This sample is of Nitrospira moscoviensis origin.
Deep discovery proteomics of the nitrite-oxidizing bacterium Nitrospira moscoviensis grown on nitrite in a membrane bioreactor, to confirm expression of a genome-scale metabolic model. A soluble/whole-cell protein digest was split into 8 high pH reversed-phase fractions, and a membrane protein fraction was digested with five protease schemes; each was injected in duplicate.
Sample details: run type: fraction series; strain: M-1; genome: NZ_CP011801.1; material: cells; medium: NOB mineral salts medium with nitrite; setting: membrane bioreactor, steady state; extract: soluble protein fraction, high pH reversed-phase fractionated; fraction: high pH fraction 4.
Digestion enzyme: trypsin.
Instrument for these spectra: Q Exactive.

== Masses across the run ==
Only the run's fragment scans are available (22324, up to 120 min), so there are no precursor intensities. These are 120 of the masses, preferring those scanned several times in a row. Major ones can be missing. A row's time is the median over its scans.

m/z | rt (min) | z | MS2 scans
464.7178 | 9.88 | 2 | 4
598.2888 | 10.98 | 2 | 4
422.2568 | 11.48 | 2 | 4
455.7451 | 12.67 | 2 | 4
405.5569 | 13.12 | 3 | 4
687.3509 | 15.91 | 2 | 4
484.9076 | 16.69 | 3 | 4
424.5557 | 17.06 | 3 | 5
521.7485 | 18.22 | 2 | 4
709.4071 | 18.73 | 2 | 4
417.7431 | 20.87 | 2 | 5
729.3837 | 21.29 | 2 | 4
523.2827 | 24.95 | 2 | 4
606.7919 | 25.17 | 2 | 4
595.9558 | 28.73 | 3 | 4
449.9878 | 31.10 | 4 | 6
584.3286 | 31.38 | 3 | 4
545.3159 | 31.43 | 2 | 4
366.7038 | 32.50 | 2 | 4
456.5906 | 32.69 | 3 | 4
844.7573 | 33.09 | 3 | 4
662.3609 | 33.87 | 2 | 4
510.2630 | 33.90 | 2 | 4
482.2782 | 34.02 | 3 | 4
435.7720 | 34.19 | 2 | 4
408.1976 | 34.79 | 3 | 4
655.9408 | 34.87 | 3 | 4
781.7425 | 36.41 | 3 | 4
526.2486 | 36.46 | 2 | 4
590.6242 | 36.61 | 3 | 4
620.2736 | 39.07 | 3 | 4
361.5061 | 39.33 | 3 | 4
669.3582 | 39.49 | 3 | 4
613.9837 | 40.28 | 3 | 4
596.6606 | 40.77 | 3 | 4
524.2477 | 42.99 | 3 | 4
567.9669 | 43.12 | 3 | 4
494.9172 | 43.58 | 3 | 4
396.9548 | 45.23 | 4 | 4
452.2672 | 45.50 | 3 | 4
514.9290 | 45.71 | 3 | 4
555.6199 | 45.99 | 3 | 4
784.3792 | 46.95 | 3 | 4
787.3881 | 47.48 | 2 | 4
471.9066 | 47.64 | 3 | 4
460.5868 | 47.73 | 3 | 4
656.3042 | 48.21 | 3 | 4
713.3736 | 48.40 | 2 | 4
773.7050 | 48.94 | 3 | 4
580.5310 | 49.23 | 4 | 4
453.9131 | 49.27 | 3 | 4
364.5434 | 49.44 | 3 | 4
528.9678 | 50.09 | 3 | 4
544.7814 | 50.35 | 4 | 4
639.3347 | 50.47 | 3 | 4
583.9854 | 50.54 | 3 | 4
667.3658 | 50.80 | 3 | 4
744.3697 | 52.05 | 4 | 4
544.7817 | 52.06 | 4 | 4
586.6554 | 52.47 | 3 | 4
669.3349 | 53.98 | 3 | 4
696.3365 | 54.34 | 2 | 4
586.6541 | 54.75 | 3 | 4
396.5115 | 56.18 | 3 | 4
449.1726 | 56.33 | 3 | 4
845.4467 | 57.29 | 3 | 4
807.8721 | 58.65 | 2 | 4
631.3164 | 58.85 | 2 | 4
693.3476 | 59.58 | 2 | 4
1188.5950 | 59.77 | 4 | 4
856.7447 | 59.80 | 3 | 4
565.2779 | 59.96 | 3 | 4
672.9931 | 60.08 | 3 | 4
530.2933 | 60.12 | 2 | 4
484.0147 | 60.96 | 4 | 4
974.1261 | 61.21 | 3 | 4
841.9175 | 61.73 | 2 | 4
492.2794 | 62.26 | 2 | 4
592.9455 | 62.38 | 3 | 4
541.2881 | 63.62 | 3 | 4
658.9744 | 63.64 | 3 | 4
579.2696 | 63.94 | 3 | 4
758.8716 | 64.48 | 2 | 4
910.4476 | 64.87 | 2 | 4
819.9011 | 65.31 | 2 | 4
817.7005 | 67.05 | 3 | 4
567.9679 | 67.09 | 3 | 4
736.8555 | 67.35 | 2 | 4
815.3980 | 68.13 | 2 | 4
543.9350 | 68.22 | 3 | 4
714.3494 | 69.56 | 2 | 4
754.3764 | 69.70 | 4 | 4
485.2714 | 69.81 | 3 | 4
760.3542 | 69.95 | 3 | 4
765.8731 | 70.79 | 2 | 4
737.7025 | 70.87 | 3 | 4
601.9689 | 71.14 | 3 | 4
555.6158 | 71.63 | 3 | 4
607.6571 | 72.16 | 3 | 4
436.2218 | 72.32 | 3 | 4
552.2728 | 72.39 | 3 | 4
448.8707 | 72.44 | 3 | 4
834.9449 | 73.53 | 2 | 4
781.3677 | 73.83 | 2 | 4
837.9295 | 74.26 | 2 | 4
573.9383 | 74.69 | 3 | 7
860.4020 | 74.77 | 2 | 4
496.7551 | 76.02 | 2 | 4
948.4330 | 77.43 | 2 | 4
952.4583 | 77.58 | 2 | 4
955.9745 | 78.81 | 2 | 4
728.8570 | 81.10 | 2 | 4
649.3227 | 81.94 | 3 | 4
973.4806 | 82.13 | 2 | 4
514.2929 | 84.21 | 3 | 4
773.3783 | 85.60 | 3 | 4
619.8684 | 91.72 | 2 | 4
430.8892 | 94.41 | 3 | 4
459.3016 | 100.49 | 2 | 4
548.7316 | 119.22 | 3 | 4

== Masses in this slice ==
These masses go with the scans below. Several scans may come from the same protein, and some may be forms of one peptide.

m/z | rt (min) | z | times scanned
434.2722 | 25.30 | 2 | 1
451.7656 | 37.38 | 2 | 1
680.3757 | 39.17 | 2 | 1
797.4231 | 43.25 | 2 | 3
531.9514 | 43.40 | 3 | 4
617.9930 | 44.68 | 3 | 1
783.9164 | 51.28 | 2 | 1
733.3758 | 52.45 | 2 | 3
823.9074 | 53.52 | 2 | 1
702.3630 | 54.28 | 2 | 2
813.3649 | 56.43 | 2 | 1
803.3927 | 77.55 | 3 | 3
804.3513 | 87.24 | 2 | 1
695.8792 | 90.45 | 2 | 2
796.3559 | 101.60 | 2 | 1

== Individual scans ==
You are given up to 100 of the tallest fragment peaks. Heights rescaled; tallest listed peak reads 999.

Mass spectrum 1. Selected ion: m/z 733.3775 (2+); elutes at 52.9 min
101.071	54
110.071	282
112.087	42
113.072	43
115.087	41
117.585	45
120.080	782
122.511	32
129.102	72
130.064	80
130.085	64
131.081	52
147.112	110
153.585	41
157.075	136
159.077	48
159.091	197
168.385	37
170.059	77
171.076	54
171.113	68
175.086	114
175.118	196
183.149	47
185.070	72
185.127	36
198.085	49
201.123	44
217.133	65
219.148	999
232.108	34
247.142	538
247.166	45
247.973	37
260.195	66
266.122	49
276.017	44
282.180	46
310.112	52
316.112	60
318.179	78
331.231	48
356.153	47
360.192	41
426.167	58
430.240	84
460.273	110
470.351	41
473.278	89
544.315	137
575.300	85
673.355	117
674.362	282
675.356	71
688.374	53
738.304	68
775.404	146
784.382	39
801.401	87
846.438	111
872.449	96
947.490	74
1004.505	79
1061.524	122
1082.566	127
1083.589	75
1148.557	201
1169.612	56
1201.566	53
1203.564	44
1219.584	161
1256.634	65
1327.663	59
Fragment annotation: y1 +K = 147.112, y2 +I = 260.195, y3 +A = 331.231, y4 +E = 460.273, y5 +D = 575.300, y9 = 947.490, b2 +FV = 247.142, b3 +A = 318.179, y1-H2O = 129.102, y1-NH3 = 130.085, a2 = 219.148, internal VA = 171.113, internal AI = 185.127, internal SL = 201.123, internal DEA = 316.112, F immonium = 120.080
Peptide call: FVASGGTASLDEAIK (high, 99%)
From: Pyruvate:ferredoxin oxidoreductase gamma subunit (porC, A0A0K2G9G6)

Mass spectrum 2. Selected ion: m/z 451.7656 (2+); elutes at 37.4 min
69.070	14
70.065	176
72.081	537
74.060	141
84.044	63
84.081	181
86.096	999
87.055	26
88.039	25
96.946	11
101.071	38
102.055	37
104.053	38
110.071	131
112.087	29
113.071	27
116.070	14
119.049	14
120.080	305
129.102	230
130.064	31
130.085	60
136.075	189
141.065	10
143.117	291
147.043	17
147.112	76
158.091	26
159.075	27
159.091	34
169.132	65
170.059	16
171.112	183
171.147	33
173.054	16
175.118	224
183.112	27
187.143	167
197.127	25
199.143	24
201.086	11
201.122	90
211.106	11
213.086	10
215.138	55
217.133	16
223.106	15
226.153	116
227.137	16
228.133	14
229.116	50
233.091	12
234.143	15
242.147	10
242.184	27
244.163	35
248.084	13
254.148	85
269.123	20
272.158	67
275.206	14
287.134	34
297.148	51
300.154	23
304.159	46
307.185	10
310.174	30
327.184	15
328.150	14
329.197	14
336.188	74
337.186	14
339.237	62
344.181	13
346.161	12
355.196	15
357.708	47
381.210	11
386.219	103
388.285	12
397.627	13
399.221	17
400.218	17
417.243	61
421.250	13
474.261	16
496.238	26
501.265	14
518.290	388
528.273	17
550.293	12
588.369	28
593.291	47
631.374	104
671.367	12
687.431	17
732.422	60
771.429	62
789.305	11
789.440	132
Fragment annotation: y1 +R = 175.118, y2 +E = 304.159, y3 +L = 417.243, y4 +T = 518.290, y5 +I = 631.374, y6 +T = 732.422, y7 +G = 789.440, b2 +LG = 171.112, b3 +T = 272.158, y1-NH3 = 158.091, y2-NH3 = 287.134, y3-NH3 = 400.218, y4-NH3 = 501.265, y5-H2O++ = 307.185, y6-H2O++ = 357.708, y7-H2O = 771.429, y7-H2O++ = 386.219, b3-H2O = 254.148, a2 = 143.117, a3 = 244.163, internal GT-H2O = 141.065, internal GT = 159.075, internal TI-CO = 187.143, internal TI-H2O = 197.127, internal TI = 215.138, internal TLE = 344.181, T immonium = 74.060, E-H2O immonium = 84.044, L/I immonium = 86.096, E immonium = 102.055, R-NH3 immonium = 112.087
Peptide call: LGTITLER (high, 99%)
From: ATP-dependent zinc metalloprotease FtsH (ftsH, A0A0K2GHB2)

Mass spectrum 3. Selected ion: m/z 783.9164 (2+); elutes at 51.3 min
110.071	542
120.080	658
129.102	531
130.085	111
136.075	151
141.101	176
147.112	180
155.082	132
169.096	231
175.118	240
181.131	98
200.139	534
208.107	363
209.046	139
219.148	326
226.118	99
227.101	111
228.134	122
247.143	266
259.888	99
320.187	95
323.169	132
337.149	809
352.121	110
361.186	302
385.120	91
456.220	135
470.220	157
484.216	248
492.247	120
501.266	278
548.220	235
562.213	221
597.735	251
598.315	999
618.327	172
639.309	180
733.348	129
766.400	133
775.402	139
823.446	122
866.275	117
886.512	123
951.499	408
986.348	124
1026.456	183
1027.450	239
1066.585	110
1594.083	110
Fragment annotation: y1 +K = 147.112, y4 +PQE = 501.266, y5 +P = 598.315, b2 +QP = 226.118, b9 = 1066.585, y1-H2O = 129.102, y1-NH3 = 130.085, b2-H2O = 208.107, b3-NH3 = 337.149, b4-NH3 = 484.216, b7-H2O = 823.446, b8-H2O = 951.499, precursor-NH3++ = 775.402, internal QPP = 323.169, F immonium = 120.080
Peptide call: QPQFVQIQPPQEK (medium, 75%); alternatively other (very low, 25%)
From: ATP-dependent zinc metalloprotease FtsH (ftsH, A0A0K2GHB2), if the peptide is right

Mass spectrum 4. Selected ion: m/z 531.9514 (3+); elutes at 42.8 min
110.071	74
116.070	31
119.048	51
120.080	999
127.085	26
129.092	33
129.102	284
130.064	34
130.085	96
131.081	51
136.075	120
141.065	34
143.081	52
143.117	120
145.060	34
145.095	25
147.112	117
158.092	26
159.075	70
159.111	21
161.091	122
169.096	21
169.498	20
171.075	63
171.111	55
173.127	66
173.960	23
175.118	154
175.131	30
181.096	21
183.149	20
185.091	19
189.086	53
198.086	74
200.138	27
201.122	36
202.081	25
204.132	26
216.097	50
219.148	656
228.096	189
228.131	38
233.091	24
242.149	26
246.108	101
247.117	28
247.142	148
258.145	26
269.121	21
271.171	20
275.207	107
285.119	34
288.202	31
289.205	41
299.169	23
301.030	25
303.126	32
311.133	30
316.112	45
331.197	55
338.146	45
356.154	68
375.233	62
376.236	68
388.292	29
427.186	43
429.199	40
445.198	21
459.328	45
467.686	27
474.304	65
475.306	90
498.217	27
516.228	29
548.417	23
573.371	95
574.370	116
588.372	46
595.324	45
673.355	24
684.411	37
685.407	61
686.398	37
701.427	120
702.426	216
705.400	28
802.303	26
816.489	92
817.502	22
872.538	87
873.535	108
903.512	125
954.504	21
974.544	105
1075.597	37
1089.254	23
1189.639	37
Relative to scan 1, this peptide measures about 128.09 Da heavier. Shared peaks include scan 1's b2 and y1. Shifted by that mass: that scan's y2 to 388.292 (y3 here), y3 to 459.328 (y4 here), y4 to 588.372 (y5 here), y9 to 1075.597 (y10 here).
Fragment annotation: y1 +K = 147.112, y2 +K = 275.207, y3 +I = 388.292, y4 +A = 459.328, y5 +E = 588.372, y7 +LD = 816.489, y8 +S = 903.512, y9 +A = 974.544, y10 +T = 1075.597, y12 +GG = 1189.639, y12++ = 595.324, b2 +FV = 247.142, y1-H2O = 129.102, y1-NH3 = 130.085, a2 = 219.148, internal ASG-H2O = 198.086, internal SGG = 202.081, internal ASG = 216.097, internal VAS = 258.145, internal DEA = 316.112, internal LDEA = 429.199, F immonium = 120.080
Peptide call: FVASGGTASLDEAIKK (high, 99%)
From: Pyruvate:ferredoxin oxidoreductase gamma subunit (porC, A0A0K2G9G6)

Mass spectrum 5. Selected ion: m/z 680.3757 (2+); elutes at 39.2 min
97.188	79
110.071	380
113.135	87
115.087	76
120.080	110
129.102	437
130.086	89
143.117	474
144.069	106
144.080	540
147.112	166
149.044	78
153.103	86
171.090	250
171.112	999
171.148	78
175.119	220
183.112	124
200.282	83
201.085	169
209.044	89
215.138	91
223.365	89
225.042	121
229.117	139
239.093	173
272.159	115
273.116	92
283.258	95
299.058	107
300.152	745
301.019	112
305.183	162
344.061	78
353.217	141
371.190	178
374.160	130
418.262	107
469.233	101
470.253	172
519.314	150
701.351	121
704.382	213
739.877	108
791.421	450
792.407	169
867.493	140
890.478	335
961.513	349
Fragment annotation: y1 +K = 147.112, y3 +TG = 305.183, y4 +L = 418.262, y5 +T = 519.314, y7 +GQ = 704.382, y8 +S = 791.421, y9 +V = 890.478, y10 +A = 961.513, b2 +VA = 171.112, b3 +E = 300.152, b5 +VA = 470.253, y1-H2O = 129.102, y1-NH3 = 130.086, b2-H2O = 153.103, a2 = 143.117, a3 = 272.159, internal AE = 201.085, internal TL = 215.138, internal EV = 229.117, internal SGQ = 273.116, internal AEVA = 371.190
Peptide call: VAEVAVSGQTLTGK (high, 99%)
From: ATP-dependent zinc metalloprotease FtsH (ftsH, A0A0K2GHB2)

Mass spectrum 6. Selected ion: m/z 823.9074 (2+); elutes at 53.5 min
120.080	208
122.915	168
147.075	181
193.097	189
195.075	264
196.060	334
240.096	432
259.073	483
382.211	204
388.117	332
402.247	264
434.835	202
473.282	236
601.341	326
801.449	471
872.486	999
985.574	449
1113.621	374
Fragment annotation: y3 +LNR = 402.247, y4 +A = 473.282, y5 +Q = 601.341, y7 +SL = 801.449, y8 +A = 872.486, y9 +I = 985.574, y10 +Q = 1113.621, b2-H2O = 259.073, b3-H2O = 388.117
Peptide call: EM(+15.99)EQQIASLQALNR (high, 99%)
From: Uncharacterized protein (NITMOv2_2039, A0A0K2GBX7)

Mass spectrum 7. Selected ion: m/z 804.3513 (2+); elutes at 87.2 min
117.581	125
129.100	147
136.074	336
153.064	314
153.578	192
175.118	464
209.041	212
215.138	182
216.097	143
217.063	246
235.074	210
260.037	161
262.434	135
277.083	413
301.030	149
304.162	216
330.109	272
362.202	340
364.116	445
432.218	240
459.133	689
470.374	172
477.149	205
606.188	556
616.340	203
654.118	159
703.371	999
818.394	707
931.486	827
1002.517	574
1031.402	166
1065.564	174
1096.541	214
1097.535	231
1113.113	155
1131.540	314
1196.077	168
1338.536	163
Fragment annotation: y1 +R = 175.118, y2 +E = 304.162, y3 +Q = 432.218, y5 +AL = 616.340, y6 +S = 703.371, y7 +D = 818.394, y8 +L = 931.486, y9 +A = 1002.517, b3 +C(+39.99)VS = 330.109, b4 +M(+15.99) = 477.149, b5 +E = 606.188, b4-H2O = 459.133, internal SM(+15.99)-H2O = 217.063, internal SM(+15.99) = 235.074, internal M(+15.99)E = 277.083, internal SM(+15.99)E = 364.116
Peptide call: C(+39.99)VSM(+15.99)EALDSALQER (medium, 70%); alternatively other (very low, 30%)
From: Pyruvate:ferredoxin oxidoreductase gamma subunit (porC, A0A0K2G9G6), if the peptide is right

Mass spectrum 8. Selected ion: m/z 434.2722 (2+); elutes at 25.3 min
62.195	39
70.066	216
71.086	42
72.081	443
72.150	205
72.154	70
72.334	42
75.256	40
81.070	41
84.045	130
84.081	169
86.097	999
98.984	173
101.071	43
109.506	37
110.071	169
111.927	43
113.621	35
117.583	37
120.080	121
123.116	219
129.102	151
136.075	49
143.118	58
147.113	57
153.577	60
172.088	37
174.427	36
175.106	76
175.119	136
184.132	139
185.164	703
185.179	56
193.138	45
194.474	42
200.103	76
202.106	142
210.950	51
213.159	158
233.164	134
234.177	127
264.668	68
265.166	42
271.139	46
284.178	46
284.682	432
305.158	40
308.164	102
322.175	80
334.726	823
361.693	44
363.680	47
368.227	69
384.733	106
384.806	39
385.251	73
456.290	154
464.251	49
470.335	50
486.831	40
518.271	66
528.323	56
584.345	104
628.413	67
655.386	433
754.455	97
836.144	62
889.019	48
Fragment annotation: y1 +R = 175.119, y3 +PL = 385.251, y4 +A = 456.290, y5 +Q = 584.345, y6 +A = 655.386, y7 +V = 754.455, b2 +LV = 213.159, y3-NH3 = 368.227, a2 = 185.164, internal AQ = 200.103, internal AQA = 271.139, P immonium = 70.066, V immonium = 72.081, Q-NH3 immonium = 84.045, L/I immonium = 86.097, Q immonium = 101.071
Peptide call: LVAQAPLR (high, 99%)
From: HTH cro/C1-type domain-containing protein (NITMOv2_3106, A0A0K2GEX3)

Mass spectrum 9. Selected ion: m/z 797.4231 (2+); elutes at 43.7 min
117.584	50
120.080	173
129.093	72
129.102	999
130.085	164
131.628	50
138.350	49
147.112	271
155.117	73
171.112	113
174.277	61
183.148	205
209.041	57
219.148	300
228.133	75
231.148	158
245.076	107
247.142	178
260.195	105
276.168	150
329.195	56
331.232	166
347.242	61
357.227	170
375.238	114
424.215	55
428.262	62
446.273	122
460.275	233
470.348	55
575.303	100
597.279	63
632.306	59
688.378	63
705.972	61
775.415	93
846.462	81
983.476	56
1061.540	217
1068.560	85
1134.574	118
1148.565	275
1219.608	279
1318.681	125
Against scan 1, this peptide measures about 128.09 Da heavier. The peaks in common include scan 1's y1, y2, y3, y4 and y5. Moved by the same mass: scan 1's b2 to 375.238 (b3 here), b3 to 446.273 (b4 here).
Fragment annotation: y1 +K = 147.112, y2 +I = 260.195, y3 +A = 331.232, y4 +E = 460.275, y5 +D = 575.303, y6 +L = 688.378, y7 +S = 775.415, y8 +A = 846.462, y11 +GGT = 1061.540, y12 +S = 1148.565, y13 +A = 1219.608, y14 +V = 1318.681, b2 +KF = 276.168, b3 +V = 375.238, b4 +A = 446.273, b12 = 1134.574, b13++ +E = 632.306, y1-H2O = 129.102, y1-NH3 = 130.085, b3-H2O = 357.227, b4-H2O = 428.262, a3 = 347.242, internal VA = 171.112, internal FV-CO = 219.148, internal DE = 245.076, internal FV = 247.142, F immonium = 120.080
Peptide call: KFVASGGTASLDEAIK (high, 99%)
From: Pyruvate:ferredoxin oxidoreductase gamma subunit (porC, A0A0K2G9G6)

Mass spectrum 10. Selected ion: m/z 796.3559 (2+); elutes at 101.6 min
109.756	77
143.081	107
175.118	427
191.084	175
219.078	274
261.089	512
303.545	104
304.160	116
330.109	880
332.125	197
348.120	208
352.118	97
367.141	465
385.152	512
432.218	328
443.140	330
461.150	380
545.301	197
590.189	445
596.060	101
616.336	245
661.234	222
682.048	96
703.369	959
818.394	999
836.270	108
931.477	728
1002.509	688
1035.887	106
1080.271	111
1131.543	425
Fragment annotation: y1 +R = 175.118, y2 +E = 304.160, y3 +Q = 432.218, y4 +L = 545.301, y5 +A = 616.336, y6 +S = 703.369, y7 +D = 818.394, y8 +L = 931.477, y9 +A = 1002.509, y10 +E = 1131.543, b3 +C(+39.99)VS = 330.109, b4 +M = 461.150, b5 +E = 590.189, b6 +A = 661.234, b4-H2O = 443.140, internal SM-CO = 191.084, internal SM = 219.078, internal ME = 261.089, internal MEA = 332.125, internal SME = 348.120
Peptide call: C(+39.99)VSMEALDSALQER (medium, 70%); alternatively other (very low, 30%)
From: Pyruvate:ferredoxin oxidoreductase gamma subunit (porC, A0A0K2G9G6), if the peptide is right

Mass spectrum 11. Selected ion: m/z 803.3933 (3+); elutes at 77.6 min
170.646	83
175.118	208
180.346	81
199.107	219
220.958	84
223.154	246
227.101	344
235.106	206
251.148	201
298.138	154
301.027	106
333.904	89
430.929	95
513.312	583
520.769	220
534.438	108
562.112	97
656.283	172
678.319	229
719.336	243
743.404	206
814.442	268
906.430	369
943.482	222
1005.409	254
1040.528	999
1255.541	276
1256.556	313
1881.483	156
Fragment annotation: y1 +R = 175.118, y4 +PQL = 513.312, y6 +TE = 743.404, y7 +A = 814.442, y8 +E = 943.482, y9 +P = 1040.528, y9++ = 520.769, b2 +HI = 251.148, b6 = 678.319, b8 +ID = 906.430, b11 +FSD = 1255.541, a2 = 223.154, internal PE-CO = 199.107, internal PE = 227.101, internal FS = 235.106, internal PEA = 298.138, internal PDSQID = 656.283
Peptide call: HIPDSQIDFSDIPEATEPQLR (high, 99%)
From: Uncharacterized protein (NITMOv2_0933, A0A0K2G9U7)

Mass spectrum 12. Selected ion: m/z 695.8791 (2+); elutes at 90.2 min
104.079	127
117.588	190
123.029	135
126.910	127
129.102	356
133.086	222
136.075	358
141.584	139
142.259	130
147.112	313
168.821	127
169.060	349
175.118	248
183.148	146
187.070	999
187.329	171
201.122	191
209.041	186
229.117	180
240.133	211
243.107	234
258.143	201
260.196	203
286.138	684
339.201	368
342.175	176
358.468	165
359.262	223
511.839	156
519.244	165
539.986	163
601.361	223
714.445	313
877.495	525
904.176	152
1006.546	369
Fragment annotation: y1 +K = 147.112, y2 +L = 260.196, y3 +V = 359.262, y5 +NQ = 601.361, y6 +L = 714.445, y8 +EY = 1006.546, b2 +EG = 187.070, b3 +V = 286.138, y1-H2O = 129.102, b2-H2O = 169.060, a3 = 258.143, internal VE-CO = 201.122, internal VE = 229.117, internal NQ = 243.107, internal NQV = 342.175, Y immonium = 136.075
Peptide call: EGVVEYLNQVLK (high, 99%)
From: Bacterioferritin (bfrA, A0A0K2G9N6)

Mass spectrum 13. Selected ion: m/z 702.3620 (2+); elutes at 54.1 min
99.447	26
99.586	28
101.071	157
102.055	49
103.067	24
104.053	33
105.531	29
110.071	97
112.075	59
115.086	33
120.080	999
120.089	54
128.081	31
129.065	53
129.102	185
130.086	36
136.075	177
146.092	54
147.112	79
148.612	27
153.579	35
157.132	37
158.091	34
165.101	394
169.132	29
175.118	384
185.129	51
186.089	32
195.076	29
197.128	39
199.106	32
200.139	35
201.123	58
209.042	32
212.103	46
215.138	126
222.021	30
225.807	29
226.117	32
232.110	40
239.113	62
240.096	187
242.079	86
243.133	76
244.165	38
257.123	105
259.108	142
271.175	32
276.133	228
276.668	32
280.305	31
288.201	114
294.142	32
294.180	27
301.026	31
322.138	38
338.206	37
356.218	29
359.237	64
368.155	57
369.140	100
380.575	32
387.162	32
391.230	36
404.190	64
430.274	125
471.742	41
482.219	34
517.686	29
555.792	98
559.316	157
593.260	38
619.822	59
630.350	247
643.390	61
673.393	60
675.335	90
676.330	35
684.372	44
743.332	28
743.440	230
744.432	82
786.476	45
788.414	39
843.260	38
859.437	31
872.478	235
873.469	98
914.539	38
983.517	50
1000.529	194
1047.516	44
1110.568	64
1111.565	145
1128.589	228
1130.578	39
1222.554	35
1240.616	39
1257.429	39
Fragment annotation: y1 +R = 175.118, y2 +L = 288.201, y3 +A = 359.237, y4 +A = 430.274, y5 +E = 559.316, y6 +A = 630.350, y7 +L = 743.440, y8 +E = 872.478, y9 +Q = 1000.529, y10 +Q = 1128.589, b2 +FQ = 276.133, b3 +Q = 404.190, y1-NH3 = 158.091, y2-NH3 = 271.175, y9-NH3 = 983.517, y10-NH3 = 1111.565, y10-H2O++ = 555.792, y11-H2O++ = 619.822, b2-NH3 = 259.108, b3-NH3 = 387.162, internal LA-CO = 157.132, internal LA = 185.129, internal EL-CO = 215.138, internal EL = 243.133, internal QQ = 257.123, Q immonium = 101.071, E immonium = 102.055, F immonium = 120.080
Peptide call: FQQQELAEAALR (high, 99%)
From: DNA repair protein RecN (recN, A0A0K2GA97)

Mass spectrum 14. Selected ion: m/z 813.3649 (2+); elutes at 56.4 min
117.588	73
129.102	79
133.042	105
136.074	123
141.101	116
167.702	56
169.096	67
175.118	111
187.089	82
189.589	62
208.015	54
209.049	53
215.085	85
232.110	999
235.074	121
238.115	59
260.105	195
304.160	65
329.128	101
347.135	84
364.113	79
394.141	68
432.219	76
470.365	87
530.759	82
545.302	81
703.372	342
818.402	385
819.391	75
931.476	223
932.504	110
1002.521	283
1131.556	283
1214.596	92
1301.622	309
Fragment annotation: y1 +R = 175.118, y2 +E = 304.160, y3 +Q = 432.219, y4 +L = 545.302, y6 +SA = 703.372, y7 +D = 818.402, y8 +L = 931.476, y9 +A = 1002.521, y10 +E = 1131.556, b2 +C(+57.02)V = 260.105, b3 +S = 347.135, y11-CH4SO = 1214.596, y12-CH4SO = 1301.622, b3-H2O = 329.128, a1 = 133.042, a2 = 232.110, internal SM(+15.99) = 235.074, internal SM(+15.99)E = 364.113
Peptide call: C(+57.02)VSM(+15.99)EALDSALQER via the M+1 peak (high, 99%)
From: Pyruvate:ferredoxin oxidoreductase gamma subunit (porC, A0A0K2G9G6)

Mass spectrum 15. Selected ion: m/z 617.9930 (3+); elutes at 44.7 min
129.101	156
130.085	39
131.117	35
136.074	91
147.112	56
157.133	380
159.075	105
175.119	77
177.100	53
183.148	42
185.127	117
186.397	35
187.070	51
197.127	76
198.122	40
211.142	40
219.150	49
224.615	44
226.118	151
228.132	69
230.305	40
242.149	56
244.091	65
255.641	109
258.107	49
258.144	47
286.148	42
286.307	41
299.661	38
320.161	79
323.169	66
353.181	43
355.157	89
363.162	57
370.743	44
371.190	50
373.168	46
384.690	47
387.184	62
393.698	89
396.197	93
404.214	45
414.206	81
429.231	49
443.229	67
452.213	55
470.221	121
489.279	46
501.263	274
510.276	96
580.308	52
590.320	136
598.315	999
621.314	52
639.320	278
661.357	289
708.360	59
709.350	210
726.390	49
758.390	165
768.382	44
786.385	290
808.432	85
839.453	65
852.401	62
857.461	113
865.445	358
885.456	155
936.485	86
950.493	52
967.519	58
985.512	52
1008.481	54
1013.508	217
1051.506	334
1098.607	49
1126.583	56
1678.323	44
Fragment annotation: y1 +K = 147.112, y3 +QE = 404.214, y4 +P = 501.263, y5 +P = 598.315, y5++ = 299.661, y7 +IQ = 839.453, y8 +Q = 967.519, b2 +ER = 286.148, b3 +Q = 414.206, b5 +PQ = 639.320, b5++ = 320.161, b6 +F = 786.385, b6++ = 393.698, b7 +V = 885.456, b7++ = 443.229, b8 +Q = 1013.508, b9 +I = 1126.583, y1-H2O = 129.101, y1-NH3 = 130.085, y2-H2O = 258.144, y3-NH3 = 387.184, y5-H2O = 580.308, y6-H2O = 708.360, y6-NH3 = 709.350, y8-NH3 = 950.493, b3-H2O = 396.197, b5-H2O = 621.314, b6-H2O = 768.382, b6-H2O++ = 384.690, a6 = 758.390, a7 = 857.461, a8 = 985.512, internal QP-CO = 198.122, internal QP = 226.118, internal VQ = 228.132, internal QI = 242.149, internal QE = 258.107, internal QPP = 323.169, internal PQE = 355.157, internal PPQE = 452.213, internal RQPQ = 510.276
Peptide call: ERQPQFVQIQPPQEK (high, 99%)
From: ATP-dependent zinc metalloprotease FtsH (ftsH, A0A0K2GHB2)

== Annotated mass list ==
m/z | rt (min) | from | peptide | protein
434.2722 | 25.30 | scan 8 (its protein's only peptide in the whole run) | LVAQAPLR | HTH cro/C1-type domain-containing protein (A0A0K2GEX3) (rests on one peptide)
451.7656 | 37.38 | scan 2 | LGTITLER | ftsH
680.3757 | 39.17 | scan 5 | VAEVAVSGQTLTGK | ftsH
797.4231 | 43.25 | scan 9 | KFVASGGTASLDEAIK | porC
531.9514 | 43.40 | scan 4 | FVASGGTASLDEAIKK | porC
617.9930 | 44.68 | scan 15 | ERQPQFVQIQPPQEK | ftsH
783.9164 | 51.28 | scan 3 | QPQFVQIQPPQEK (uncertain) | ftsH, if the peptide is right
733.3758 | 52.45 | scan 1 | FVASGGTASLDEAIK | porC
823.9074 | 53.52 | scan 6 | EM(+15.99)EQQIASLQALNR | Uncharacterized protein (A0A0K2GBX7)
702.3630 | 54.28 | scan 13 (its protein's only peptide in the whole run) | FQQQELAEAALR | recN (rests on one peptide)
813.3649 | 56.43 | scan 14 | C(+57.02)VSM(+15.99)EALDSALQER via the M+1 peak | porC
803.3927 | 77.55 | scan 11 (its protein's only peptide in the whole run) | HIPDSQIDFSDIPEATEPQLR | Uncharacterized protein (A0A0K2G9U7) (rests on one peptide)
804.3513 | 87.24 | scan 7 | C(+39.99)VSM(+15.99)EALDSALQER (uncertain) | porC, if the peptide is right
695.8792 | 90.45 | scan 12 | EGVVEYLNQVLK | bfrA
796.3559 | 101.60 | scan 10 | C(+39.99)VSMEALDSALQER (uncertain) | porC, if the peptide is right

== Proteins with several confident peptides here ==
- Scans 1, 4, 9 and 14: 4 peptides of Pyruvate:ferredoxin oxidoreductase gamma subunit (porC, A0A0K2G9G6). These scans cover residues 159-172 and 176-192 of its 235 residues. Scans 7 and 10 may belong here too.
- Scans 2, 5 and 15: 3 peptides of ATP-dependent zinc metalloprotease FtsH (ftsH, A0A0K2GHB2). These scans cover residues 49-62 and 517-539 of its 601 residues. Scan 3 may belong here too.